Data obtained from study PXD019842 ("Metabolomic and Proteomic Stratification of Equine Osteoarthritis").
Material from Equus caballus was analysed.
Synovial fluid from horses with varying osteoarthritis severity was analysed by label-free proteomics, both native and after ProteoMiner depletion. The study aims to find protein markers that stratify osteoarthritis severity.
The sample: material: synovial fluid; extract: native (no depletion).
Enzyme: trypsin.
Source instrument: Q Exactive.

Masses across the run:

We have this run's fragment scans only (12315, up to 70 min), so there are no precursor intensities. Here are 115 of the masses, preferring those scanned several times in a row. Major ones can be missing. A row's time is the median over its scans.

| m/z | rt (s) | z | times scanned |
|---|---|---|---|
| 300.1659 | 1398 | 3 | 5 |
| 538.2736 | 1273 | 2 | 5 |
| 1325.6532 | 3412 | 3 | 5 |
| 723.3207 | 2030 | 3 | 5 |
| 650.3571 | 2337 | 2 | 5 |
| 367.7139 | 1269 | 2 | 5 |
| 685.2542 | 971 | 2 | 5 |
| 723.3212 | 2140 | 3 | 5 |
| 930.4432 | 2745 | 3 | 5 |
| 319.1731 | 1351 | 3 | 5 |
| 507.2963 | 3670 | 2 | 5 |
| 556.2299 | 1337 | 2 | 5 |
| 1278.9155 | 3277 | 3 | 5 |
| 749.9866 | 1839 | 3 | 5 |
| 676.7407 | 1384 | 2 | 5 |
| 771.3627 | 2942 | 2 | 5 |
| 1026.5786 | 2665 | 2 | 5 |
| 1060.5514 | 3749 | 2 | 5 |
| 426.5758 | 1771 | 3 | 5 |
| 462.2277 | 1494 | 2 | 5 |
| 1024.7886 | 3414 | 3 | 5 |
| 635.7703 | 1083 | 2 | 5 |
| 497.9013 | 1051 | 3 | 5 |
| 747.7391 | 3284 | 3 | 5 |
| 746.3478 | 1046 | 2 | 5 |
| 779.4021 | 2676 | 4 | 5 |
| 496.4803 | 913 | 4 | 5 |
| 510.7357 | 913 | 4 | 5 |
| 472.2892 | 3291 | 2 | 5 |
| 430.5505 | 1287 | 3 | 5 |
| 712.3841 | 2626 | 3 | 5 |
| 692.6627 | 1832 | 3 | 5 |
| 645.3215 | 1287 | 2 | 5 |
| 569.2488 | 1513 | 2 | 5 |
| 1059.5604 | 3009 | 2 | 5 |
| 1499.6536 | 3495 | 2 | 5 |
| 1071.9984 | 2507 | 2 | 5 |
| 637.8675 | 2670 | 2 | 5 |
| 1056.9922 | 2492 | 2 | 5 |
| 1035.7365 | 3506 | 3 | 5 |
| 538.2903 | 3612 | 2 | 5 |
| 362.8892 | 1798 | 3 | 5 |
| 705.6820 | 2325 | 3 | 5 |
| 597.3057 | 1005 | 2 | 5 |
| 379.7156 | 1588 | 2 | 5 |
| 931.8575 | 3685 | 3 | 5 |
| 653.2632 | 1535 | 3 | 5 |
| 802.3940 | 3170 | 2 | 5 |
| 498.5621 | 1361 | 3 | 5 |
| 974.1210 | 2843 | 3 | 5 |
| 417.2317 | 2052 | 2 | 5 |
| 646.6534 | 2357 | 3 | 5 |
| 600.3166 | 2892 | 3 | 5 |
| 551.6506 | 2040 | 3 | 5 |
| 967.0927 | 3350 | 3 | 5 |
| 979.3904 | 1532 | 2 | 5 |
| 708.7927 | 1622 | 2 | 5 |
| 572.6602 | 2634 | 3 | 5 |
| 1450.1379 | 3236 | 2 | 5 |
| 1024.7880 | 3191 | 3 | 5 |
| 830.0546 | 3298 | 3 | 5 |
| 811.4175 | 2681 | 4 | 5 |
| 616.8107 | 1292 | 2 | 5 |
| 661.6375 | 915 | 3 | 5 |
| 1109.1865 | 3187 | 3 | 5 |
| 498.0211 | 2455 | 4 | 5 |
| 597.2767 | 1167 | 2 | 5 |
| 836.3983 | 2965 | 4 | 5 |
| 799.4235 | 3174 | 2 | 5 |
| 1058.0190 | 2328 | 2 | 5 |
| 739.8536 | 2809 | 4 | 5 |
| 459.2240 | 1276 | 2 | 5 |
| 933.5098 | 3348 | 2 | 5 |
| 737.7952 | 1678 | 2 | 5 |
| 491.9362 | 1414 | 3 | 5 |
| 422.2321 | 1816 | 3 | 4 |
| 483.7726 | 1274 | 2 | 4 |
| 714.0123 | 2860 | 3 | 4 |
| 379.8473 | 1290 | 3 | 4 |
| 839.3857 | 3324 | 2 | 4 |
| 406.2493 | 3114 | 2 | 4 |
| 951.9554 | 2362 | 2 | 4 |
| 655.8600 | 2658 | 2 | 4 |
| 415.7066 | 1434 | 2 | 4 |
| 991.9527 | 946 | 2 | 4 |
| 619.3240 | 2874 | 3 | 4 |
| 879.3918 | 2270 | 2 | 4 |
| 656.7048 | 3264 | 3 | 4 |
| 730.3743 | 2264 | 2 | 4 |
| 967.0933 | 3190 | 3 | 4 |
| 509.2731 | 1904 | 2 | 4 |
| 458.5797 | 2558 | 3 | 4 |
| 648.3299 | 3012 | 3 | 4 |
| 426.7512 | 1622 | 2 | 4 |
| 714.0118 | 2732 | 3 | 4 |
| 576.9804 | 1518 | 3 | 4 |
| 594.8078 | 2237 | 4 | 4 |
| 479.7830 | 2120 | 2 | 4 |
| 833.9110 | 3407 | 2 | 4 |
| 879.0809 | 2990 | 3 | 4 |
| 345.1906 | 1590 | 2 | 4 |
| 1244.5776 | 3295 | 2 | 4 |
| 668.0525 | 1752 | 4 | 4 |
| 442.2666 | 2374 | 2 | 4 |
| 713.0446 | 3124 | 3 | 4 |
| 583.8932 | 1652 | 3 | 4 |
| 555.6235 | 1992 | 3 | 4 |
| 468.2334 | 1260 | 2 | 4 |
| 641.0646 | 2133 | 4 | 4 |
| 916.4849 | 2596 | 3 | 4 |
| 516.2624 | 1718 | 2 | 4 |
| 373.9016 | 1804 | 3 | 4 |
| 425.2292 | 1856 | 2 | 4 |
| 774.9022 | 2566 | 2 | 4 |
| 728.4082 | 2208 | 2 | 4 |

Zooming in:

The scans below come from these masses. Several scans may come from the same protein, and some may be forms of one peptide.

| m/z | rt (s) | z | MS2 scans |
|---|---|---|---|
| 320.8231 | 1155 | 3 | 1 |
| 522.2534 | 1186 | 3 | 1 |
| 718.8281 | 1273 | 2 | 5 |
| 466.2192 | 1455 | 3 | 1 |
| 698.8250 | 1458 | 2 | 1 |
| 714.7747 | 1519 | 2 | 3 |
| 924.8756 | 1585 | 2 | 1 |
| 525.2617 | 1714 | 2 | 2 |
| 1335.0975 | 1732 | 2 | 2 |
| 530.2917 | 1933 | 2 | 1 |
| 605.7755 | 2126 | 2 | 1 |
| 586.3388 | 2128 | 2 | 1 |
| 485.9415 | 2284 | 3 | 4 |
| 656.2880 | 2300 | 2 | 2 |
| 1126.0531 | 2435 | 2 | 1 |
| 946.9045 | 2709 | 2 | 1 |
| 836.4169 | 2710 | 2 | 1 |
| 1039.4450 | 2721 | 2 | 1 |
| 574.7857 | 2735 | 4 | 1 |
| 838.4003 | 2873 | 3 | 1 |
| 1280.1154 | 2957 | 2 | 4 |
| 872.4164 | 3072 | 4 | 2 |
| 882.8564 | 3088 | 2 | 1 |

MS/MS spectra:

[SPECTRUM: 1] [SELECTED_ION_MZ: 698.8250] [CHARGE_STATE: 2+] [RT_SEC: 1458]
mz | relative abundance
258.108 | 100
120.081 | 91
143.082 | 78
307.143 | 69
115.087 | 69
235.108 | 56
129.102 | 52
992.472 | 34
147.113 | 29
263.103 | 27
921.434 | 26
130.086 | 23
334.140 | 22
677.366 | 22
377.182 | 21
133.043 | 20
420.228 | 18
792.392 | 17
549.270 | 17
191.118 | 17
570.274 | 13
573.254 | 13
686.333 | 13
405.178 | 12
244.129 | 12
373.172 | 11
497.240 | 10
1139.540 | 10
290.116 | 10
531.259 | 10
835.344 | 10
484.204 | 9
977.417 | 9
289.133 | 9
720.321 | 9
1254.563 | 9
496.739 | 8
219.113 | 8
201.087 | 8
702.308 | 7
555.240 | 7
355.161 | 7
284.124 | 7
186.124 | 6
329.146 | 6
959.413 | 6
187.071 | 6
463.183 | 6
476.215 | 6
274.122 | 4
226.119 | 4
Suggested sequence: AADFAEDKEIC[+57.0215]K [0.99]
Protein: Albumin (ALB, P35747)
Marked peaks:
115.087 → a2
120.081 → immonium F
129.102 → y1-H2O
130.086 → y1-NH3
133.043 → immonium C(cam)
143.082 → b2
147.113 → y1
187.071 → int. AD
191.118 → int. FA-CO
201.087 → int. AE
219.113 → int. FA
235.108 → int. DF-CO
244.129 → int. DK
258.108 → b3
263.103 → int. DF
274.122 → int. IC[+57.0215]
289.133 → y2-H2O
290.116 → y2-NH3
307.143 → y2
334.140 → int. ADF
355.161 → int. EDK-H2O
373.172 → int. EDK
377.182 → a4
405.178 → b4
420.228 → y3
463.183 → int. DFAE
476.215 → b5
496.739 → y8^2
531.259 → y4-H2O
549.270 → y4
570.274 → y9^2
677.366 → y5
792.392 → y6
921.434 → y7
959.413 → b9-H2O
977.417 → b9
992.472 → y8
1139.540 → y9
1254.563 → y10

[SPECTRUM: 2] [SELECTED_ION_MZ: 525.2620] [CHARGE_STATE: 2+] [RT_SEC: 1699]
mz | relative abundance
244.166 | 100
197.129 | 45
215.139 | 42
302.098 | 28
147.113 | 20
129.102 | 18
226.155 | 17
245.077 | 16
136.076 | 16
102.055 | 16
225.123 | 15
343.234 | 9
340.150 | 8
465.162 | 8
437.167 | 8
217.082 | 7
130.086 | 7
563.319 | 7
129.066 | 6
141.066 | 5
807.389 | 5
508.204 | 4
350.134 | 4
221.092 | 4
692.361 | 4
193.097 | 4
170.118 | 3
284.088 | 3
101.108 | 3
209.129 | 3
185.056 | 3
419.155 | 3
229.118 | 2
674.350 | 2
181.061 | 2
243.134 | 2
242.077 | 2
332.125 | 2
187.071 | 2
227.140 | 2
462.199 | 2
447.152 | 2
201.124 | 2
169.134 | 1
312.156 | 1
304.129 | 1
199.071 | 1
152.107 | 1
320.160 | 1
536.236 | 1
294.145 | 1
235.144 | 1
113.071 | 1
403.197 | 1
Suggested sequence: ELDEGYVPK [0.99]
Protein: Albumin (ALB, P35747)
Marked peaks:
101.108 → immonium K
102.055 → a1
129.102 → y1-H2O
130.086 → y1-NH3
136.076 → immonium Y
147.113 → y1
169.134 → int. VP-CO
187.071 → int. EG
193.097 → int. GY-CO
197.129 → int. VP
201.124 → int. LD-CO
215.139 → a2
217.082 → int. DE-CO
221.092 → int. GY
225.123 → b2-H2O
226.155 → y2-H2O
227.140 → y2-NH3
229.118 → int. LD
243.134 → b2
244.166 → y2
245.077 → int. DE
284.088 → int. DEG-H2O
302.098 → int. DEG
320.160 → int. GYV
332.125 → int. EGY-H2O
340.150 → b3-H2O
343.234 → y3
350.134 → int. EGY
465.162 → int. DEGY
563.319 → y5
674.350 → y6-H2O
692.361 → y6
807.389 → y7

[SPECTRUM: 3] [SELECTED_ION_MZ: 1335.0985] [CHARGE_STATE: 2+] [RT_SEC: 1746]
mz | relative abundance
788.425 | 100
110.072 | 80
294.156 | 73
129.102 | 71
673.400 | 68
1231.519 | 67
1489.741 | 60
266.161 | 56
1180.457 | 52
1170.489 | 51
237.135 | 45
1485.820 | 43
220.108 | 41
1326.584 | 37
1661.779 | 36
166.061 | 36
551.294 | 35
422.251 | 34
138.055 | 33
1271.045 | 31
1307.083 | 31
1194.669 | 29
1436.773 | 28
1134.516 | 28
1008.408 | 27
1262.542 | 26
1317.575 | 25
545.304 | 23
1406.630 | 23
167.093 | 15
Suggested sequence: VHK[+57.0215]EC[+57.0215]C[+57.0215]HGDLLEC[+57.0215]ADDRADLAK [0.20]; else [+57.0215]-VHKEC[+57.0215]C[+57.0215]HGDLLEC[+57.0215]ADDRADLAK [0.10]; else VH[+57.0215]KEC[+57.0215]C[+57.0215]HGDLLEC[+57.0215]ADDRADLAK [0.05]; else other [0.65]
Protein: Albumin (ALB, P35747), if the peptide is right
Marked peaks (best match):
110.072 → immonium H
129.102 → y1-H2O
237.135 → b2
422.251 → b3
551.294 → b4
673.400 → y6
788.425 → y7
1008.408 → b7
1134.516 → y10
1180.457 → b9
1326.584 → precursor-NH3^2
1406.630 → b11
1489.741 → y13
1661.779 → y15

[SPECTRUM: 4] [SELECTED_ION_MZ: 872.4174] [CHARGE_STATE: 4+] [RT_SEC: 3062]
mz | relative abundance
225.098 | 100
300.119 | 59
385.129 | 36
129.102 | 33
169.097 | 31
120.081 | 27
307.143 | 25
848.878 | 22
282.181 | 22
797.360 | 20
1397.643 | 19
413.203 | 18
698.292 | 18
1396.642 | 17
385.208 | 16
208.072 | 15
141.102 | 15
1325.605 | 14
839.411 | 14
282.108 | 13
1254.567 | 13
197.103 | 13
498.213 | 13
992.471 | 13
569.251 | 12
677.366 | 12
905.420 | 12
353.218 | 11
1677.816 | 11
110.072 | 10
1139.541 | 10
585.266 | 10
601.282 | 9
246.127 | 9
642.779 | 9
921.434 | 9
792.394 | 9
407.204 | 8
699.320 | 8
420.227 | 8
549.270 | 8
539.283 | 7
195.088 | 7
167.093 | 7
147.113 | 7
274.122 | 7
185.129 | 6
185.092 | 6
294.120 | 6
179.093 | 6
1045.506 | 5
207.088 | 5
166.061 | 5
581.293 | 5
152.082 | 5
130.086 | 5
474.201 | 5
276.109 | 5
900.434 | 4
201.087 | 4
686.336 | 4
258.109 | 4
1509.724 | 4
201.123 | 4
Against scan 1, the neutral mass is about 2090.01 Da heavier. Recurring here: that scan's y3, y4, y5, y6, y7, y8, y9 and y10.
Suggested sequence: SHC[+57.0215]IAEVKEDDLPSDLPALAADFAEDKEIC[+57.0215]K [0.99]
Protein: Albumin (ALB, P35747)
Marked peaks:
110.072 → immonium H
120.081 → immonium F
129.102 → y1-H2O
130.086 → y1-NH3
141.102 → int. PA-CO
147.113 → y1
169.097 → int. PA
185.092 → int. PS
185.129 → int. IA
197.103 → a2
201.087 → int. AE
207.088 → b2-H2O
225.098 → b2
246.127 → int. C[+57.0215]I-CO
258.109 → int. AAD
274.122 → int. C[+57.0215]I
282.108 → int. PSD-H2O
282.181 → int. LPA
300.119 → int. PSD
307.143 → y2
353.218 → int. PALA
385.129 → b3
413.203 → int. DLPS
420.227 → y3
474.201 → int. C[+57.0215]IAE
498.213 → b4
539.283 → int. PALAAD
549.270 → y4
569.251 → b5
581.293 → int. PSDLPA
585.266 → b10^2
642.779 → b11^2
677.366 → y5
698.292 → b6
699.320 → b12^2
792.394 → y6
797.360 → b7
839.411 → y15^2
848.878 → b15^2
905.420 → b16^2
921.434 → y7
992.471 → y8
1045.506 → y19^2
1139.541 → y9
1254.567 → y10
1325.605 → y11
1396.642 → y12
1397.643 → b12
1509.724 → y13
1677.816 → y15

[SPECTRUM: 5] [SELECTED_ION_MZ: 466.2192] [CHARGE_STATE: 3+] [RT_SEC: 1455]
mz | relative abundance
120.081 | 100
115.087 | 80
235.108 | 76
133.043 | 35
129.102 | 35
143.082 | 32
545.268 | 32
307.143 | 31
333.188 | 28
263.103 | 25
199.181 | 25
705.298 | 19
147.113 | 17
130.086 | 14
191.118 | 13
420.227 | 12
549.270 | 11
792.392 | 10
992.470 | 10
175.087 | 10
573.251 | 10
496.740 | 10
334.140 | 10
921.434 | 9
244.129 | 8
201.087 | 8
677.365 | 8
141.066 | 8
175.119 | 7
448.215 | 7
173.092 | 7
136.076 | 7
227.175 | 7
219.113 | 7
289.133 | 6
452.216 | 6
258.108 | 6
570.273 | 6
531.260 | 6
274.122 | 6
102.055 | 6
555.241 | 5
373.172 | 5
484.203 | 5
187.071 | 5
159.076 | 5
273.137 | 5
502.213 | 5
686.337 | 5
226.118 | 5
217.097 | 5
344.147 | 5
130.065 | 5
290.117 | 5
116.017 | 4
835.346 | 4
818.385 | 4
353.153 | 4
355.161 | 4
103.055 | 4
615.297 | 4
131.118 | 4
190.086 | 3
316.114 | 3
The same neutral mass as scan 1, in a different charge state and at about the same time. Shared peaks include scan 1's y3, y4, y5, y6, y7, y8, y8^2 and y9^2.
Suggested sequence: AADFAEDKEIC[+57.0215]K [0.99]
Protein: Albumin (ALB, P35747)
Marked peaks:
102.055 → immonium E
115.087 → a2
120.081 → immonium F
129.102 → y1-H2O
130.086 → y1-NH3
133.043 → immonium C(cam)
143.082 → b2
147.113 → y1
159.076 → int. AD-CO
173.092 → int. AE-CO
187.071 → int. AD
191.118 → int. FA-CO
201.087 → int. AE
219.113 → int. FA
235.108 → int. DF-CO
244.129 → int. DK
258.108 → b3
263.103 → int. DF
274.122 → int. IC[+57.0215]
289.133 → y2-H2O
290.117 → y2-NH3
307.143 → y2
316.114 → int. AED
334.140 → int. ADF
355.161 → int. EDK-H2O
373.172 → int. EDK
420.227 → y3
452.216 → y7-H2O^2
496.740 → y8^2
502.213 → int. EDKE
531.260 → y4-H2O
549.270 → y4
570.273 → y9^2
677.365 → y5
792.392 → y6
921.434 → y7
992.470 → y8

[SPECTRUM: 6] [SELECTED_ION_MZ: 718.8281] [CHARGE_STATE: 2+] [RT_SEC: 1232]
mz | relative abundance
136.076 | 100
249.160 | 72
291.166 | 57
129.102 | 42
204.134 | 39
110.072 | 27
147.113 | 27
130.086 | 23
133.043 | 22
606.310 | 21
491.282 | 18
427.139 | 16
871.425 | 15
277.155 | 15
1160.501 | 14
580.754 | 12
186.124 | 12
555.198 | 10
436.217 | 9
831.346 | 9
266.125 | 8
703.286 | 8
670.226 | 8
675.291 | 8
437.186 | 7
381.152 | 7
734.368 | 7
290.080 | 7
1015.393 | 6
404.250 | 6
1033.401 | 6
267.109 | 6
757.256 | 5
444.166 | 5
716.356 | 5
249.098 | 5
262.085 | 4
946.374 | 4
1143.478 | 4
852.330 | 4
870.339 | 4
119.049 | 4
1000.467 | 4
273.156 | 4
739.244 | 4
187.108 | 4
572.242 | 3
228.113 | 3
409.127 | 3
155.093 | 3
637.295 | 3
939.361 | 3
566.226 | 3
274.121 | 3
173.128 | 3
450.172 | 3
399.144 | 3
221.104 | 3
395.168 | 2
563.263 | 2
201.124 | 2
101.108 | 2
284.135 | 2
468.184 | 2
Suggested sequence: YIC[+57.0215]EHQDSISGK [0.99]
Protein: Albumin (ALB, P35747)
Marked peaks:
101.108 → immonium K
110.072 → immonium H
129.102 → y1-H2O
130.086 → y1-NH3
133.043 → immonium C(cam)
136.076 → immonium Y
147.113 → y1
173.128 → int. SI-CO
186.124 → y2-H2O
187.108 → y2-NH3
201.124 → int. SI
204.134 → y2
249.098 → int. EH-H2O
249.160 → a2
262.085 → int. C[+57.0215]E-CO
266.125 → int. HQ
267.109 → int. EH
273.156 → y3-H2O
274.121 → int. IC[+57.0215]
277.155 → b2
290.080 → int. C[+57.0215]E
291.166 → y3
381.152 → int. HQD
395.168 → int. EHQ
404.250 → y4
409.127 → int. C[+57.0215]EH-H2O
427.139 → int. C[+57.0215]EH
436.217 → y8^2
437.186 → b3
468.184 → int. HQDS
491.282 → y5
555.198 → int. C[+57.0215]EHQ
566.226 → b4
572.242 → y10-NH3^2
580.754 → y10^2
606.310 → y6
637.295 → y11^2
675.291 → a5
703.286 → b5
716.356 → y7-H2O
734.368 → y7
831.346 → b6
871.425 → y8
946.374 → b7
1000.467 → y9
1015.393 → b8-H2O
1033.401 → b8
1143.478 → y10-NH3
1160.501 → y10

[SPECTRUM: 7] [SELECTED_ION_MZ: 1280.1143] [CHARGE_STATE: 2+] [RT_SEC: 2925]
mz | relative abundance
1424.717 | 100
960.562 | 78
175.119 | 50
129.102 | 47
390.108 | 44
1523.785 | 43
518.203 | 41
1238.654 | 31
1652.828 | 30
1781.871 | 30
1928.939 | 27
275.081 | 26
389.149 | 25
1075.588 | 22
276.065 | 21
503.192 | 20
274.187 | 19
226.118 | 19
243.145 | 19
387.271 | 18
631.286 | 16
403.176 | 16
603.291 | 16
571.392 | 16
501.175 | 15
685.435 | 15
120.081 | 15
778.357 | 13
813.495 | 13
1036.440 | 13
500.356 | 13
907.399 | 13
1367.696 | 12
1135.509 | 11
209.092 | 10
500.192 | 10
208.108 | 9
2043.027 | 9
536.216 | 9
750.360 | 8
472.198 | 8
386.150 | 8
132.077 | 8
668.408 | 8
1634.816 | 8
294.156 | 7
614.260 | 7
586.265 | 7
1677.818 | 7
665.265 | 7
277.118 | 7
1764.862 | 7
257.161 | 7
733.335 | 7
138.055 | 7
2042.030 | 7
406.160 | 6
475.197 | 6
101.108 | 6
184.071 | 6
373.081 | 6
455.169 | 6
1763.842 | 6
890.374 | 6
Suggested sequence: KNC[+57.0215]DLFEEVGEYDFQNALIVR [0.99]
Protein: Albumin (ALB, P35747)
Marked peaks:
101.108 → a1
120.081 → immonium F
175.119 → y1
226.118 → b2-NH3
243.145 → b2
257.161 → y2-NH3
274.187 → y2
275.081 → int. NC[+57.0215]
276.065 → int. C[+57.0215]D
277.118 → int. FE
386.150 → b3-NH3
387.271 → y3
389.149 → int. C[+57.0215]DL
390.108 → int. NC[+57.0215]D
403.176 → b3
406.160 → int. FEE
500.192 → b4-H2O
500.356 → y4
501.175 → b4-NH3
503.192 → int. NC[+57.0215]DL
518.203 → b4
536.216 → int. C[+57.0215]DLF
571.392 → y5
603.291 → a5
614.260 → b5-NH3
631.286 → b5
668.408 → y6-NH3
685.435 → y6
750.360 → a6
778.357 → b6
813.495 → y7
890.374 → b7-NH3
907.399 → b7
960.562 → y8
1036.440 → b8
1075.588 → y9
1135.509 → b9
1238.654 → y10
1367.696 → y11
1424.717 → y12
1523.785 → y13
1634.816 → y14-H2O
1652.828 → y14
1781.871 → y15
1928.939 → y16
2042.030 → y17
2043.027 → y17 iso1

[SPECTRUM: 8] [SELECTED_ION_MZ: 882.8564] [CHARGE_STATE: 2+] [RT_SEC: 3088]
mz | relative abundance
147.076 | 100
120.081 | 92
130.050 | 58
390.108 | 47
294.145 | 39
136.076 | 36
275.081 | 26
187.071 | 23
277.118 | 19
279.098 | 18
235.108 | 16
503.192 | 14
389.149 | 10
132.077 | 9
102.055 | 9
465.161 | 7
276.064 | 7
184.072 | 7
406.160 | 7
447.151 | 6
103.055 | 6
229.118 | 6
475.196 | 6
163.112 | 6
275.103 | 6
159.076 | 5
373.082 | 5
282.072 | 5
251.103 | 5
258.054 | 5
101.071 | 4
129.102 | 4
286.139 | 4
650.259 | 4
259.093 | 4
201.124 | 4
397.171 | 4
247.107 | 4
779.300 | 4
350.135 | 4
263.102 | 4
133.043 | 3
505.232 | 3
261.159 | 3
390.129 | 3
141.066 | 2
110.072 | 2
Suggested sequence: NC[+57.0215]DLFEEVGEYDFQ [0.99]
Protein: Albumin (ALB, P35747)
Marked peaks:
101.071 → immonium Q
102.055 → immonium E
120.081 → immonium F
130.050 → y1-NH3
133.043 → immonium C(cam)
136.076 → immonium Y
147.076 → y1
159.076 → int. GE-CO
187.071 → int. GE
201.124 → int. DL-CO
229.118 → int. DL
235.108 → int. DF-CO
251.103 → int. YD-CO
258.054 → b2-NH3
259.093 → int. EE
261.159 → int. LF
263.102 → int. DF
275.081 → b2
276.064 → int. C[+57.0215]D
277.118 → y2-NH3
279.098 → int. YD
286.139 → int. EVG
294.145 → y2
350.135 → int. GEY
373.082 → b3-NH3
389.149 → int. C[+57.0215]DL
390.108 → b3
406.160 → int. FEE
465.161 → int. GEYD
475.196 → a4
503.192 → b4
505.232 → int. DLFE
650.259 → b5
779.300 → b6

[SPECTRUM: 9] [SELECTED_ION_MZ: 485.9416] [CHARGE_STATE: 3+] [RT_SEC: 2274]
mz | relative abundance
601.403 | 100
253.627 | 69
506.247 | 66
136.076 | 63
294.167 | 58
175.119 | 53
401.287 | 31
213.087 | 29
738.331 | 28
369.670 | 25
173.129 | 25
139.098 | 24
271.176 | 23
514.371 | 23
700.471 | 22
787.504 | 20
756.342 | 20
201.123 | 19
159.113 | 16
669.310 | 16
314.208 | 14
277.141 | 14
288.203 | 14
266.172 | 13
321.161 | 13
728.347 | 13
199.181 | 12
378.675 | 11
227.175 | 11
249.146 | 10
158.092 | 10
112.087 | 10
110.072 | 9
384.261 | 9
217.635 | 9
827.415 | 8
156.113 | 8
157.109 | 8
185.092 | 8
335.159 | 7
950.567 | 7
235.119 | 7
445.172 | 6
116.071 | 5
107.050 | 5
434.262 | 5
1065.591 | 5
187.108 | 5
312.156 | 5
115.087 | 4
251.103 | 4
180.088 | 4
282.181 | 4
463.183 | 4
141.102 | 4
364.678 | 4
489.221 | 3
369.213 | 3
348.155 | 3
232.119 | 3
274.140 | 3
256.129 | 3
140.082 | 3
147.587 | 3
Suggested sequence: RHPDYSVSLLLR [0.99]
Protein: Albumin (ALB, P35747)
Marked peaks:
110.072 → immonium H
112.087 → immonium R-NH3
136.076 → immonium Y
147.587 → b2^2
157.109 → y1-H2O
158.092 → y1-NH3
173.129 → int. SL-CO
175.119 → y1
185.092 → int. PD-CO
187.108 → b3-H2O^2
199.181 → int. LL-CO
201.123 → int. SL
213.087 → int. PD
227.175 → int. LL
235.119 → int. HP
251.103 → int. YS
253.627 → b4^2
256.129 → int. SVS-H2O
266.172 → a2
271.176 → y2-NH3
274.140 → int. SVS
277.141 → b2-NH3
288.203 → y2
294.167 → b2
314.208 → int. SLL
335.159 → b5^2
369.670 → b6-H2O^2
378.675 → b6^2
384.261 → y3-NH3
401.287 → y3
463.183 → int. PDYS
489.221 → b4-NH3
506.247 → b4
514.371 → y4
601.403 → y5
669.310 → b5
700.471 → y6
728.347 → a6
738.331 → b6-H2O
756.342 → b6
787.504 → y7
950.567 → y8
1065.591 → y9

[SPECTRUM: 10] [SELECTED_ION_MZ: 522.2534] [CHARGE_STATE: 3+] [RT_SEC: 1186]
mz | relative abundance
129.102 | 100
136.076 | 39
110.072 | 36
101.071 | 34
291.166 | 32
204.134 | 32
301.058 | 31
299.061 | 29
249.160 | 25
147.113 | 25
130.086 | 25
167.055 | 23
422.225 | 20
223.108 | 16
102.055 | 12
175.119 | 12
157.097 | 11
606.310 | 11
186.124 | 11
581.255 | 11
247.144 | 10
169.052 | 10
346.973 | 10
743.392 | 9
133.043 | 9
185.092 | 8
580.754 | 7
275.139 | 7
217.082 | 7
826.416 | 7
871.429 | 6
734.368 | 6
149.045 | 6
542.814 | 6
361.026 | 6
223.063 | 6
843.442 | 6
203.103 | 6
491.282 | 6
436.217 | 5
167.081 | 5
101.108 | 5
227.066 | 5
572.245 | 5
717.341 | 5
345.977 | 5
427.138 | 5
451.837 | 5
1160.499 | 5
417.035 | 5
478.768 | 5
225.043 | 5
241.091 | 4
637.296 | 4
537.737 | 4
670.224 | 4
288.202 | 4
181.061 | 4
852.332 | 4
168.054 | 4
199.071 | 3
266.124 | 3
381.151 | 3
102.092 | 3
Relative to scan 6, the neutral mass is about 128.10 Da heavier. Shared peaks include scan 6's y5, y6, y7, y8, y8^2, y10, y10^2 and y11^2.
Suggested sequence: KYIC[+57.0215]EHQDSISGK [0.99]
Protein: Albumin (ALB, P35747)
Marked peaks:
101.071 → immonium Q
101.108 → a1
102.055 → immonium E
110.072 → immonium H
129.102 → y1-H2O
130.086 → y1-NH3
133.043 → immonium C(cam)
136.076 → immonium Y
147.113 → y1
186.124 → y2-H2O
204.134 → y2
275.139 → b2-NH3
291.166 → y3
381.151 → int. HQD
427.138 → int. C[+57.0215]EH
436.217 → y8^2
491.282 → y5
537.737 → b8^2
572.245 → b9-H2O^2
580.754 → y10^2
581.255 → b9^2
606.310 → y6
637.296 → y11^2
717.341 → y7-NH3
734.368 → y7
871.429 → y8
1160.499 → y10

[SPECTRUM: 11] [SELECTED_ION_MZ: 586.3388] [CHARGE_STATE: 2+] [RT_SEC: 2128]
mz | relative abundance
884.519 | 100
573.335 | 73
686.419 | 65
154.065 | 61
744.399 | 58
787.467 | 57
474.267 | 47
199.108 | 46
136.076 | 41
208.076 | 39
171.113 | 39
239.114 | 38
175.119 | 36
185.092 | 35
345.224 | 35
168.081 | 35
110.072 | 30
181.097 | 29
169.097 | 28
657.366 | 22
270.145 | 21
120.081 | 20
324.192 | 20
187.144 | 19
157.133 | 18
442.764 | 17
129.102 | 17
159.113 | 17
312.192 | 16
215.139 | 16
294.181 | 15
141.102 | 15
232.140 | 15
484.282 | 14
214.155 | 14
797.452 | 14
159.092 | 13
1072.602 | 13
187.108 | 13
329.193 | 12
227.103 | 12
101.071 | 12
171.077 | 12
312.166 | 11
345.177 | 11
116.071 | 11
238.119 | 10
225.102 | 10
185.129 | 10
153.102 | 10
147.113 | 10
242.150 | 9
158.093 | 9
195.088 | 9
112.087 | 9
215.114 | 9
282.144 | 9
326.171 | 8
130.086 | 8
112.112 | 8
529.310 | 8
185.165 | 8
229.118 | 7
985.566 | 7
Suggested sequence: VSTPTLVEIGR [0.99]
Protein: Albumin (ALB, P35747)
Marked peaks:
112.087 → immonium R-NH3
158.093 → y1-NH3
159.113 → a2
169.097 → b2-H2O
175.119 → y1
187.108 → b2
215.114 → y2-NH3
232.140 → y2
270.145 → b3-H2O
294.181 → int. PTL-H2O
312.192 → int. PTL
345.224 → y3
442.764 → y8^2
474.267 → y4
484.282 → y9-H2O^2
573.335 → y5
686.419 → y6
787.467 → y7
884.519 → y8
985.566 → y9
1072.602 → y10

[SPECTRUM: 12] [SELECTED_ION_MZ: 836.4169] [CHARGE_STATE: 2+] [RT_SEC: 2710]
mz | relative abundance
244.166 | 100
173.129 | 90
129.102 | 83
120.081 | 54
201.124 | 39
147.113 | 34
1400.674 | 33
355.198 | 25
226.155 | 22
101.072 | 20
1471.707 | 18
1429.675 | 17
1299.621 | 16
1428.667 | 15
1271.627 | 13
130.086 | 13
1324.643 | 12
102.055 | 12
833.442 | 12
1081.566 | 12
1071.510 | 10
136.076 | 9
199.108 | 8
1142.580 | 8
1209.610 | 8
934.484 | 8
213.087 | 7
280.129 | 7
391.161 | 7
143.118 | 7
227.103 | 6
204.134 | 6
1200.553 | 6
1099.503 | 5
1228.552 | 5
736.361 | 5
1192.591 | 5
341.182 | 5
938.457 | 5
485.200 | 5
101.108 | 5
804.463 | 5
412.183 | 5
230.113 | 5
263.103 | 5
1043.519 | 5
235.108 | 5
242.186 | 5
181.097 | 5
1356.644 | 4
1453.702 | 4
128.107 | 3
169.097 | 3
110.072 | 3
Suggested sequence: TVFDQFTPLVEEPK plus a sodium ion in place of a proton (+21.982 Da), site not determined [0.90]
Protein: Albumin (ALB, P35747)
Marked peaks:
101.072 → immonium Q
101.108 → immonium K
102.055 → immonium E
120.081 → immonium F
129.102 → y1-H2O
130.086 → y1-NH3
147.113 → y1
173.129 → a2
181.097 → int. TP-H2O
199.108 → int. TP
201.124 → b2
226.155 → y2-H2O
227.103 → int. EP
235.108 → int. FD-CO
244.166 → y2
263.103 → int. FD
355.198 → y3-H2O
391.161 → int. FDQ
736.361 → y12^2
833.442 → y7
934.484 → y8
1081.566 → y9
1192.591 → y10-NH3
1209.610 → y10
1271.627 → a11
1299.621 → b11
1324.643 → y11
1400.674 → a12
1428.667 → b12
1429.675 → b12 iso1
1453.702 → y12-H2O
1471.707 → y12

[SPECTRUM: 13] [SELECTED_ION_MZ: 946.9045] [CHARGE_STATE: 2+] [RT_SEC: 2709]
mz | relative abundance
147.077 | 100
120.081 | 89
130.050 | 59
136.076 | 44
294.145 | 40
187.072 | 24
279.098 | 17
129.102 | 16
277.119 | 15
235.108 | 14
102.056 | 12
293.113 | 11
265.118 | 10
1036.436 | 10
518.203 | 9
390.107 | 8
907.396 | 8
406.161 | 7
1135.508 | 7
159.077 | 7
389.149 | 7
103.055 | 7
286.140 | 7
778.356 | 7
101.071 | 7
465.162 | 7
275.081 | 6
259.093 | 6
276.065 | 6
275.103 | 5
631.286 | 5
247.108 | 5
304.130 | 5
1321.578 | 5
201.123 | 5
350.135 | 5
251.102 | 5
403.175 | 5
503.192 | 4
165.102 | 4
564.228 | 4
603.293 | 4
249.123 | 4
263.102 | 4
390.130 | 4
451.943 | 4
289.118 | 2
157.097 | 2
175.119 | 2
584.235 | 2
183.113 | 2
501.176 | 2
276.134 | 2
Against scan 8, the neutral mass is about 128.10 Da heavier. Recurring here: scan 8's y1 and y2. Shifted by that mass: scan 8's b2 to 403.175 (b3 here), b3 to 518.203 (b4 here), b4 to 631.286 (b5 here), b5 to 778.356 (b6 here), b6 to 907.396 (b7 here).
Suggested sequence: KNC[+57.0215]DLFEEVGEYDFQ [0.99]
Protein: Albumin (ALB, P35747)
Marked peaks:
101.071 → immonium Q
102.056 → immonium E
120.081 → immonium F
129.102 → int. VG-CO
130.050 → y1-NH3
136.076 → immonium Y
147.077 → y1
157.097 → int. VG
159.077 → int. GE-CO
187.072 → int. GE
235.108 → int. DF-CO
251.102 → int. YD-CO
259.093 → int. EE
263.102 → int. DF
265.118 → int. EY-CO
275.081 → int. NC[+57.0215]
275.103 → int. EY-H2O
276.065 → int. C[+57.0215]D
276.134 → y2-H2O
277.119 → y2-NH3
279.098 → int. YD
286.140 → int. EVG
293.113 → int. EY
294.145 → y2
350.135 → int. GEY
389.149 → int. C[+57.0215]DL
390.107 → int. NC[+57.0215]D
403.175 → b3
406.161 → int. FEE
465.162 → int. GEYD
501.176 → b4-NH3
503.192 → int. NC[+57.0215]DL
518.203 → b4
603.293 → a5
631.286 → b5
778.356 → b6
907.396 → b7
1036.436 → b8
1135.508 → b9
1321.578 → b11

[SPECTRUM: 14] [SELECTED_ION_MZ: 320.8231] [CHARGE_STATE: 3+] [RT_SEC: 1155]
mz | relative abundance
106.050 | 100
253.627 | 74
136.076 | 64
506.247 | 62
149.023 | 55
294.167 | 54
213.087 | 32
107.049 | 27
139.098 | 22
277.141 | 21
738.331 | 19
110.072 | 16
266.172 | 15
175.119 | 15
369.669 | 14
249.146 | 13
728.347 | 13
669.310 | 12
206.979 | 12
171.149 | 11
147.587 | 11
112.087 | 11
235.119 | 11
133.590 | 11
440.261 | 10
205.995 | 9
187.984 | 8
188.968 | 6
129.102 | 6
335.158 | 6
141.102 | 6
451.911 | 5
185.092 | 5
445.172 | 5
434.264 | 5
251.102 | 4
Against scan 9, the neutral mass is about 495.36 Da lighter. The peaks in common include scan 9's b2, b2^2, b4, b4^2, b5 and b5^2. Shifted by that mass: scan 9's y5 to 106.050 (y1 here).
Suggested sequence: RHPDYSVS [0.95]
Protein: Albumin (ALB, P35747)
Marked peaks:
106.050 → y1
110.072 → immonium H
112.087 → immonium R-NH3
136.076 → immonium Y
147.587 → b2^2
185.092 → int. PD-CO
213.087 → int. PD
235.119 → int. HP
251.102 → int. YS
253.627 → b4^2
266.172 → a2
277.141 → b2-NH3
294.167 → b2
335.158 → b5^2
369.669 → b6-H2O^2
506.247 → b4
669.310 → b5
738.331 → b6-H2O

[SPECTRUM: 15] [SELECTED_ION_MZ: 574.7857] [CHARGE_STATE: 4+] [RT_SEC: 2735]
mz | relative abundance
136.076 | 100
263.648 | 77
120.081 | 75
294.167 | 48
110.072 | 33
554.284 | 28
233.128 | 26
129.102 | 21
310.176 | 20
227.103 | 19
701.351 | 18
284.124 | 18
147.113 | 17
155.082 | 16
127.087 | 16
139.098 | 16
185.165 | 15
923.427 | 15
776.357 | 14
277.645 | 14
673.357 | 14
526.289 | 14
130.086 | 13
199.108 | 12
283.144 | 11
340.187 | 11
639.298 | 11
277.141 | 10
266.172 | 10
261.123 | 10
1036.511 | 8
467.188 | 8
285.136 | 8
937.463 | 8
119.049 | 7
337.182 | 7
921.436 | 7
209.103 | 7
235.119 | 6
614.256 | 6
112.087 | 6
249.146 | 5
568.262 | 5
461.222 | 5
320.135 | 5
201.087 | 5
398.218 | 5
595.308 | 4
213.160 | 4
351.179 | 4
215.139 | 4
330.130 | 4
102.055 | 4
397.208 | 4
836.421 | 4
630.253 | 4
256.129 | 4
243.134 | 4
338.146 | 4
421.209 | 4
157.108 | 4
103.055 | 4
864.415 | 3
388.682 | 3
Suggested sequence: RHPYFYGPELLFHAEEYK [0.99]
Protein: Albumin (ALB, P35747)
Marked peaks:
102.055 → immonium E
110.072 → immonium H
112.087 → immonium R-NH3
120.081 → immonium F
127.087 → int. GP-CO
129.102 → y1-H2O
130.086 → y1-NH3
136.076 → immonium Y
147.113 → y1
155.082 → int. GP
199.108 → int. PE-CO
201.087 → int. AE
209.103 → int. HA
215.139 → int. EL-CO
227.103 → int. PE
233.128 → int. PY-CO
235.119 → int. HP
243.134 → int. EL
261.123 → int. PY
266.172 → a2
277.141 → b2-NH3
277.645 → b4^2
284.124 → int. GPE
285.136 → int. FH
294.167 → b2
310.176 → y2
320.135 → int. HAE-H2O
330.130 → int. AEE
338.146 → int. HAE
340.187 → int. PEL
351.179 → b5^2
388.682 → y6^2
397.208 → int. GPEL
398.218 → int. LFH
421.209 → y3-H2O
461.222 → b7^2
467.188 → int. HAEE
526.289 → a4
554.284 → b4
568.262 → y4
639.298 → y5
673.357 → a5
701.351 → b5
776.357 → y6
836.421 → a6
864.415 → b6
921.436 → b7
923.427 → y7
1036.511 → y8

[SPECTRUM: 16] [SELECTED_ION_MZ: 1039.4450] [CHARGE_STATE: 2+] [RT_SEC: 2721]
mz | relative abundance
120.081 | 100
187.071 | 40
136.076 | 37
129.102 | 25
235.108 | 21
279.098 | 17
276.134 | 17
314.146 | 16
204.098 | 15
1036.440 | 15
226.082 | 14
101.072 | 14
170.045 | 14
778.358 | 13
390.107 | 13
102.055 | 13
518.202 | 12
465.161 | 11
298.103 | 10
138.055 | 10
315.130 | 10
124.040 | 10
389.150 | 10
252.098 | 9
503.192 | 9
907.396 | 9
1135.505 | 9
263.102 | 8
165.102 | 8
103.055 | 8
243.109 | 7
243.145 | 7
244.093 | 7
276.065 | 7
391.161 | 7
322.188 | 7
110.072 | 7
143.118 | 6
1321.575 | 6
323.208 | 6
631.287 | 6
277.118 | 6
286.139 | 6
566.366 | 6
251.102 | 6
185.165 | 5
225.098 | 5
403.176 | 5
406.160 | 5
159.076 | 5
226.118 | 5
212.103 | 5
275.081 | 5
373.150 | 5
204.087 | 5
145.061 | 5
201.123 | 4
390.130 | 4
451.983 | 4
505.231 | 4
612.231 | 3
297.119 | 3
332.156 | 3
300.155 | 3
Against scan 13, this peptide measures about 185.08 Da heavier. Recurring here: that scan's b3, b4, b5, b6, b7, b8, b9 and b11. Shifted by that mass: scan 13's y1 to 332.156 (y3 here).
Suggested sequence: KNC[+57.0215]DLFEEVGEYDFQNA [0.99]
Protein: Albumin (ALB, P35747)
Marked peaks:
101.072 → immonium Q
102.055 → immonium E
120.081 → immonium F
136.076 → immonium Y
187.071 → y2-NH3
204.098 → y2
226.118 → b2-NH3
235.108 → int. DF-CO
243.109 → int. QN
243.145 → b2
251.102 → int. YD-CO
263.102 → int. DF
275.081 → int. NC[+57.0215]
276.065 → int. C[+57.0215]D
276.134 → int. FQ
277.118 → int. FE
279.098 → int. YD
286.139 → int. EVG
314.146 → y3-H2O
315.130 → y3-NH3
332.156 → y3
389.150 → int. C[+57.0215]DL
390.107 → int. NC[+57.0215]D
391.161 → int. DFQ
403.176 → b3
406.160 → int. FEE
465.161 → int. GEYD
503.192 → int. NC[+57.0215]DL
505.231 → int. DLFE
518.202 → b4
631.287 → b5
778.358 → b6
907.396 → b7
1036.440 → b8
1135.505 → b9
1321.575 → b11

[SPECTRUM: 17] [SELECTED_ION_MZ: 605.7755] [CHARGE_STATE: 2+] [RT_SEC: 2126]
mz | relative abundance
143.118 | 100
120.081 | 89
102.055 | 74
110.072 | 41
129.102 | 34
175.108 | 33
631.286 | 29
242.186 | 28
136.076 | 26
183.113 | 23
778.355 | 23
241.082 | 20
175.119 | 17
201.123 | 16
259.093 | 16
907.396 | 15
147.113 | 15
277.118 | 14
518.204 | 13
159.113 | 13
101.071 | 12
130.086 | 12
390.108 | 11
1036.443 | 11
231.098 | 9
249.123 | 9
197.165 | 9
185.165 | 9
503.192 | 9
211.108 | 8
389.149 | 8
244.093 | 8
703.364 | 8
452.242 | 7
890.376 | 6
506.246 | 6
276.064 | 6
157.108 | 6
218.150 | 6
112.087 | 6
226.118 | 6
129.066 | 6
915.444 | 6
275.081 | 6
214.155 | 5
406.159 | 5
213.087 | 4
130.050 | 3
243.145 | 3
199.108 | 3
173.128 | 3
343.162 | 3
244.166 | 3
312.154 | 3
Relative to scan 13, the neutral mass is about 682.26 Da lighter. Recurring here: that scan's b4, b5, b6, b7 and b8.
Suggested sequence: KNC[+57.0215]DLFEEVG [0.99]
Protein: Albumin (ALB, P35747)
Marked peaks:
102.055 → immonium E
120.081 → immonium F
175.108 → y2
226.118 → b2-NH3
243.145 → b2
389.149 → int. C[+57.0215]DL
390.108 → int. NC[+57.0215]D
406.159 → int. FEE
503.192 → int. NC[+57.0215]DL
518.204 → b4
631.286 → b5
778.355 → b6
890.376 → b7-NH3
907.396 → b7
1036.443 → b8

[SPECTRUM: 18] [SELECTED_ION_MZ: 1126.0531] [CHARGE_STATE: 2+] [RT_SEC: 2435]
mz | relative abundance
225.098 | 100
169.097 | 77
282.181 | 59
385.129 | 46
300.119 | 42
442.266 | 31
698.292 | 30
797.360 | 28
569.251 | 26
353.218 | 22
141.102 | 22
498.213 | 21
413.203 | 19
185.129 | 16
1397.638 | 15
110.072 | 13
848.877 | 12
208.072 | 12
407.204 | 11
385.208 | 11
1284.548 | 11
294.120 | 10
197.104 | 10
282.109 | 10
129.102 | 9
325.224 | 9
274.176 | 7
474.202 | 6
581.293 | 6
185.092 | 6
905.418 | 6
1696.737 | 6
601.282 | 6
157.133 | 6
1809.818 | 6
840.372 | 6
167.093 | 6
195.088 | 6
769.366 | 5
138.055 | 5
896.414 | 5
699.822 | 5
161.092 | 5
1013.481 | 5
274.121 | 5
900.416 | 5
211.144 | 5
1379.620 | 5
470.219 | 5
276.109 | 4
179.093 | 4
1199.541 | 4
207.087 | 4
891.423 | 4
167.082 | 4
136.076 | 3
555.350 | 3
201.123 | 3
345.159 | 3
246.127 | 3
Against scan 4, this peptide measures about 1235.55 Da lighter. Shared peaks include that scan's b3, b4, b5, b6, b7, b12, b15^2 and b16^2. Moved by the same mass: scan 4's y12 to 161.092 (y2 here), y13 to 274.176 (y3 here), y15 to 442.266 (y5 here).
Suggested sequence: SHC[+57.0215]IAEVKEDDLPSDLPALAA [0.99]
Protein: Albumin (ALB, P35747)
Marked peaks:
110.072 → immonium H
141.102 → int. PA-CO
157.133 → int. IA-CO
161.092 → y2
167.082 → int. PS-H2O
169.097 → int. PA
185.092 → int. PS
185.129 → int. IA
197.104 → a2
207.087 → b2-H2O
211.144 → int. LP
225.098 → b2
246.127 → int. C[+57.0215]I-CO
274.121 → int. C[+57.0215]I
274.176 → y3
282.109 → int. PSD-H2O
282.181 → int. LPA
300.119 → int. PSD
345.159 → int. C[+57.0215]IA
353.218 → int. PALA
385.129 → b3
413.203 → int. DLPS
442.266 → y5
470.219 → a4
474.202 → int. C[+57.0215]IAE
498.213 → b4
555.350 → y6
569.251 → b5
581.293 → int. PSDLPA
698.292 → b6
769.366 → a7
797.360 → b7
840.372 → b15-NH3^2
848.877 → b15^2
896.414 → b16-H2O^2
905.418 → b16^2
1284.548 → b11
1379.620 → b12-H2O
1397.638 → b12
1696.737 → b15
1809.818 → b16

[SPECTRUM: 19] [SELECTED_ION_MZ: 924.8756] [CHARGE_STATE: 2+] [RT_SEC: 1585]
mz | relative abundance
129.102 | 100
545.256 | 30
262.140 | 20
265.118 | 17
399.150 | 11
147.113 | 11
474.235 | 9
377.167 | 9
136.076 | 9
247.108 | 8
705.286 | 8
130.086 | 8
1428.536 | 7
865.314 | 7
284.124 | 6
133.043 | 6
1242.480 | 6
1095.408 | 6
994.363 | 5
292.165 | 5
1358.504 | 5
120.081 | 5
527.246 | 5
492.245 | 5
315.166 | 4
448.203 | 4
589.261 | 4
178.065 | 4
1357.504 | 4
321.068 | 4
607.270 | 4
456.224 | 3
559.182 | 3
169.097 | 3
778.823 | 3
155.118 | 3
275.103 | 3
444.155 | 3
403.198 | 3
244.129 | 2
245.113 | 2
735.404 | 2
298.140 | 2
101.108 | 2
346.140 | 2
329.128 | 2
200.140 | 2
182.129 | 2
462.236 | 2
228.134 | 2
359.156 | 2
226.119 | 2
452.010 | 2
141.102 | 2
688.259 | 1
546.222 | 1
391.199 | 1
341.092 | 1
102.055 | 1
Suggested sequence: EYKADFTEC[+57.0215]C[+57.0215]PADDK [0.99]
Protein: Albumin (ALB, P35747)
Marked peaks:
101.108 → immonium K
102.055 → a1
120.081 → immonium F
129.102 → y1-H2O
130.086 → y1-NH3
133.043 → immonium C(cam)
136.076 → immonium Y
141.102 → int. PA-CO
147.113 → y1
169.097 → int. PA
200.140 → int. KA
244.129 → y2-H2O
245.113 → y2-NH3
262.140 → y2
265.118 → a2
275.103 → b2-H2O
284.124 → int. PAD
292.165 → int. YK
315.166 → int. KAD
321.068 → int. C[+57.0215]C[+57.0215]
329.128 → int. C[+57.0215]PA
359.156 → y3-H2O
377.167 → y3
399.150 → int. PADD
403.198 → b3-H2O
444.155 → int. C[+57.0215]PAD
448.203 → y4
462.236 → int. KADF
474.235 → b4-H2O
492.245 → b4
527.246 → y5-H2O
545.256 → y5
589.261 → b5-H2O
607.270 → b5
688.259 → y6-NH3
705.286 → y6
778.823 → y13^2
865.314 → y7
994.363 → y8
1095.408 → y9
1242.480 → y10
1357.504 → y11
1358.504 → y11 iso1
1428.536 → y12

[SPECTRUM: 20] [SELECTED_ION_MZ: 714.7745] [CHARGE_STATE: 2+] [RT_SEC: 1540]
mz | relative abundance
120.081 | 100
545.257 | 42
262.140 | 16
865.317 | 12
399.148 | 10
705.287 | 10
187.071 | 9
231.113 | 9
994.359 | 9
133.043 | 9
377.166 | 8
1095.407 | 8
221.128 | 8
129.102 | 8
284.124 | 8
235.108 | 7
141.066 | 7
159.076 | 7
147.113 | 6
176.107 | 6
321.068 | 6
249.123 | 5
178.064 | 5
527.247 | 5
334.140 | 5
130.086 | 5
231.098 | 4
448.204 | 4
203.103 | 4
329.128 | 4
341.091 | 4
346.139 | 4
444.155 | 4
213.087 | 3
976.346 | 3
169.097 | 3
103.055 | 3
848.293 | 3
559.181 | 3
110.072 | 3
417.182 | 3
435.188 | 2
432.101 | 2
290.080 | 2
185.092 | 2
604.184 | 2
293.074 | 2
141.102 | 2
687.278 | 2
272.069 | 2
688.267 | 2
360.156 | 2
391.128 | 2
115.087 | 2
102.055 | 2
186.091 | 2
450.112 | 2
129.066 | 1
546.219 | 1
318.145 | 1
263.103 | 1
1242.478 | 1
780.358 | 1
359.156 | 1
Relative to scan 19, this peptide measures about 420.20 Da lighter. Recurring here: that scan's y3, y4, y5, y6, y7, y8, y9 and y10. Moved by the same mass: that scan's b5 to 187.071 (b2 here).
Suggested sequence: ADFTEC[+57.0215]C[+57.0215]PADDK [0.99]
Protein: Albumin (ALB, P35747)
Marked peaks:
102.055 → immonium E
120.081 → immonium F
129.102 → y1-H2O
130.086 → y1-NH3
133.043 → immonium C(cam)
141.102 → int. PA-CO
147.113 → y1
159.076 → a2
169.097 → int. PA
187.071 → b2
203.103 → int. TE-CO
213.087 → int. TE-H2O
221.128 → int. FT-CO
231.098 → int. TE
231.113 → int. FT-H2O
235.108 → int. DF-CO
249.123 → int. FT
262.140 → y2
263.103 → int. DF
272.069 → int. EC[+57.0215]-H2O
284.124 → int. PAD
290.080 → int. EC[+57.0215]
293.074 → int. C[+57.0215]C[+57.0215]-CO
321.068 → int. C[+57.0215]C[+57.0215]
329.128 → int. C[+57.0215]PA
334.140 → b3
359.156 → y3-H2O
377.166 → y3
391.128 → int. TEC[+57.0215]
399.148 → int. PADD
432.101 → int. EC[+57.0215]C[+57.0215]-H2O
435.188 → b4
444.155 → int. C[+57.0215]PAD
448.204 → y4
450.112 → int. EC[+57.0215]C[+57.0215]
527.247 → y5-H2O
545.257 → y5
546.219 → b5-H2O
687.278 → y6-H2O
688.267 → y6-NH3
705.287 → y6
848.293 → y7-NH3
865.317 → y7
976.346 → y8-H2O
994.359 → y8
1095.407 → y9
1242.478 → y10

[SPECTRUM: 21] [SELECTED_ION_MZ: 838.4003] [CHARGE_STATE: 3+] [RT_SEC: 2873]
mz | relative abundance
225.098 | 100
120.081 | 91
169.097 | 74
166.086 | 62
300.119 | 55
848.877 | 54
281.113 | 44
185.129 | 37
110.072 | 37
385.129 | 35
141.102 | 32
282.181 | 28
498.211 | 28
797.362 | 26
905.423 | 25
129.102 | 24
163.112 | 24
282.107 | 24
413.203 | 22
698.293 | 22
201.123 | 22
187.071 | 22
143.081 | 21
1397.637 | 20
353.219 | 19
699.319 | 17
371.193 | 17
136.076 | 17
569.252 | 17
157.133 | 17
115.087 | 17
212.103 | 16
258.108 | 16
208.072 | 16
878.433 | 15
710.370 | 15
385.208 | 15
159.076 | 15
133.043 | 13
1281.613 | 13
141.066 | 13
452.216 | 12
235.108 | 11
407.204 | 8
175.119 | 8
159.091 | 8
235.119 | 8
Compared with scan 18, the neutral mass is about 262.09 Da heavier. Recurring here: that scan's b3, b4, b5, b6, b7, b12, b15^2 and b16^2.
Suggested sequence: SHC[+57.0215]IAEVKEDDLPSDLPALAADF [0.99]
Protein: Albumin (ALB, P35747)
Marked peaks:
110.072 → immonium H
115.087 → int. AA-CO
120.081 → immonium F
133.043 → immonium C(cam)
141.102 → int. PA-CO
143.081 → int. AA
157.133 → int. IA-CO
159.076 → int. AD-CO
166.086 → y1
169.097 → int. PA
185.129 → int. IA
187.071 → int. AD
225.098 → b2
258.108 → int. AAD
281.113 → y2
282.107 → int. PSD-H2O
282.181 → int. LPA
300.119 → int. PSD
353.219 → int. PALA
371.193 → int. LAAD
385.129 → b3
413.203 → int. DLPS
498.211 → b4
569.252 → b5
698.293 → b6
699.319 → b12^2
797.362 → b7
848.877 → b15^2
905.423 → b16^2
1397.637 → b12

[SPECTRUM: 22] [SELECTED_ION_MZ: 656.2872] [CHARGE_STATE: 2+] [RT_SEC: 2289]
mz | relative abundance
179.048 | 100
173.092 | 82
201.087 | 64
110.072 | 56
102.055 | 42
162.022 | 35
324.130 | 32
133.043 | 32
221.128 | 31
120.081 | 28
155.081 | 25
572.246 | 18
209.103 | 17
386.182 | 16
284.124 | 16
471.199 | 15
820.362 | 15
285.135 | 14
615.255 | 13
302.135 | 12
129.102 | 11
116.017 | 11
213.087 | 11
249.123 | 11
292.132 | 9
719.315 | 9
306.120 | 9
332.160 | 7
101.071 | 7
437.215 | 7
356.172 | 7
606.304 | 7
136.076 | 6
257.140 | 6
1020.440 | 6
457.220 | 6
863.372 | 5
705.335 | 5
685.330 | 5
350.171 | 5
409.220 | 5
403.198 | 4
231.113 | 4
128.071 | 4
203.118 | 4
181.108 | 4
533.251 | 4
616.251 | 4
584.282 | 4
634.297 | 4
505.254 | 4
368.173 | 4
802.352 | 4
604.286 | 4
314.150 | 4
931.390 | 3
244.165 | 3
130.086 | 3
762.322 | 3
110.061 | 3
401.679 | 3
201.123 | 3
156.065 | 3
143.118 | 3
Suggested sequence: AETFTFHADIC[+57.0215] [0.99]
Protein: Albumin (ALB, P35747)
Marked peaks:
102.055 → immonium E
110.072 → immonium H
120.081 → immonium F
133.043 → immonium C(cam)
173.092 → a2
179.048 → y1
181.108 → int. HA-CO
201.087 → b2
209.103 → int. HA
221.128 → int. TF-CO
231.113 → int. TF-H2O
249.123 → int. TF
257.140 → int. FH-CO
284.124 → b3-H2O
285.135 → int. FH
292.132 → y2
302.135 → b3
324.130 → int. HAD
332.160 → int. TFT-H2O
350.171 → int. TFT
356.172 → int. FHA
368.173 → int. TFH-H2O
386.182 → int. TFH
437.215 → int. HADI
457.220 → int. TFHA
471.199 → int. FHAD
533.251 → int. FTFH
615.255 → y5
762.322 → y6
863.372 → y7
1020.440 → b9

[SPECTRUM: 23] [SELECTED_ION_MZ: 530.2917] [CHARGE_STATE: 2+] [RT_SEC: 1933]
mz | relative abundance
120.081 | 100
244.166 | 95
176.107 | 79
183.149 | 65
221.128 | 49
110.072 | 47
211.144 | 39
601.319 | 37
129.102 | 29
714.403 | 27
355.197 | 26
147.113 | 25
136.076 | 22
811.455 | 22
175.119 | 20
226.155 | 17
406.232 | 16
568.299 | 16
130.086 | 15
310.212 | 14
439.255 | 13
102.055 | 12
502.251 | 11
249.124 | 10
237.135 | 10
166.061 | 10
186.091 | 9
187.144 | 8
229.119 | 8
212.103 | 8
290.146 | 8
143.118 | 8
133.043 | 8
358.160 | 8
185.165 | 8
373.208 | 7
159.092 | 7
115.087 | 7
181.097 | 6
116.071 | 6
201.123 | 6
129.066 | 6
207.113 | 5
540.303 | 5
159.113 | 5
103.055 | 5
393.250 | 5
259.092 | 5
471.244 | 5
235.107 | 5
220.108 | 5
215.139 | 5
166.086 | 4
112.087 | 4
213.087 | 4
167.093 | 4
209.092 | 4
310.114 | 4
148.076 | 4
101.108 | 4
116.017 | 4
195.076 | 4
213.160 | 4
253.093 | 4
Suggested sequence: FTPLVEEPK [0.99]
Protein: Albumin (ALB, P35747)
Marked peaks:
101.108 → immonium K
102.055 → immonium E
120.081 → immonium F
129.102 → y1-H2O
130.086 → y1-NH3
147.113 → y1
183.149 → int. PL-CO
185.165 → int. LV-CO
201.123 → int. VE-CO
211.144 → int. PL
213.160 → int. LV
221.128 → a2
226.155 → y2-H2O
229.119 → int. VE
244.166 → y2
249.124 → b2
259.092 → int. EE
310.212 → int. PLV
355.197 → y3-H2O
358.160 → int. VEE
373.208 → y3
406.232 → y7^2
439.255 → int. PLVE
471.244 → int. LVEE
502.251 → y4
568.299 → int. PLVEE
601.319 → y5
714.403 → y6
811.455 → y7

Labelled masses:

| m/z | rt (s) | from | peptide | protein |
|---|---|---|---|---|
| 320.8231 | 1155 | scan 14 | RHPDYSVS | ALB |
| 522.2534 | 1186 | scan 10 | KYIC[+57.0215]EHQDSISGK | ALB |
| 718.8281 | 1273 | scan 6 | YIC[+57.0215]EHQDSISGK | ALB |
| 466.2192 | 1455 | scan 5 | AADFAEDKEIC[+57.0215]K | ALB |
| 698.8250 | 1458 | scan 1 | AADFAEDKEIC[+57.0215]K | ALB |
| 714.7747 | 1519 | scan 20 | ADFTEC[+57.0215]C[+57.0215]PADDK | ALB |
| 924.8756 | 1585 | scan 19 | EYKADFTEC[+57.0215]C[+57.0215]PADDK | ALB |
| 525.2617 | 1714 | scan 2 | ELDEGYVPK | ALB |
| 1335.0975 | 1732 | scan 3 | VHK[+57.0215]EC[+57.0215]C[+57.0215]HGDLLEC[+57.0215]ADDRADLAK (only a guess) | ALB, if the peptide is right |
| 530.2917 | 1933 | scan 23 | FTPLVEEPK | ALB |
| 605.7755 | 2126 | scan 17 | KNC[+57.0215]DLFEEVG | ALB |
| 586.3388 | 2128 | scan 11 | VSTPTLVEIGR | ALB |
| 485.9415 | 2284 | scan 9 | RHPDYSVSLLLR | ALB |
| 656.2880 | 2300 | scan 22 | AETFTFHADIC[+57.0215] | ALB |
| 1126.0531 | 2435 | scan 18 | SHC[+57.0215]IAEVKEDDLPSDLPALAA | ALB |
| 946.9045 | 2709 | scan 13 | KNC[+57.0215]DLFEEVGEYDFQ | ALB |
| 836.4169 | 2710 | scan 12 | TVFDQFTPLVEEPK plus a sodium ion in place of a proton (+21.982 Da), site not determined | ALB |
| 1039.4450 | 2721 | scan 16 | KNC[+57.0215]DLFEEVGEYDFQNA | ALB |
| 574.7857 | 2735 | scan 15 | RHPYFYGPELLFHAEEYK | ALB |
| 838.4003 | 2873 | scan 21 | SHC[+57.0215]IAEVKEDDLPSDLPALAADF | ALB |
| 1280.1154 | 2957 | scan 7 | KNC[+57.0215]DLFEEVGEYDFQNALIVR | ALB |
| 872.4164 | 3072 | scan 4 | SHC[+57.0215]IAEVKEDDLPSDLPALAADFAEDKEIC[+57.0215]K | ALB |
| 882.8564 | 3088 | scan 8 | NC[+57.0215]DLFEEVGEYDFQ | ALB |

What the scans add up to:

- Scans 1, 2, 4, 5, 6, 7, 8, 9, 10, 11, 12, 13, 14, 15, 16, 17, 18, 19, 20, 21, 22 and 23: 21 peptides of Albumin (ALB, P35747). These scans cover residues 168-197, 285-297, 310-340, 360-371, 395-408, 413-433, 441-451, 515-523 and 527-537 of its 607 residues. Scan 3 may belong here too.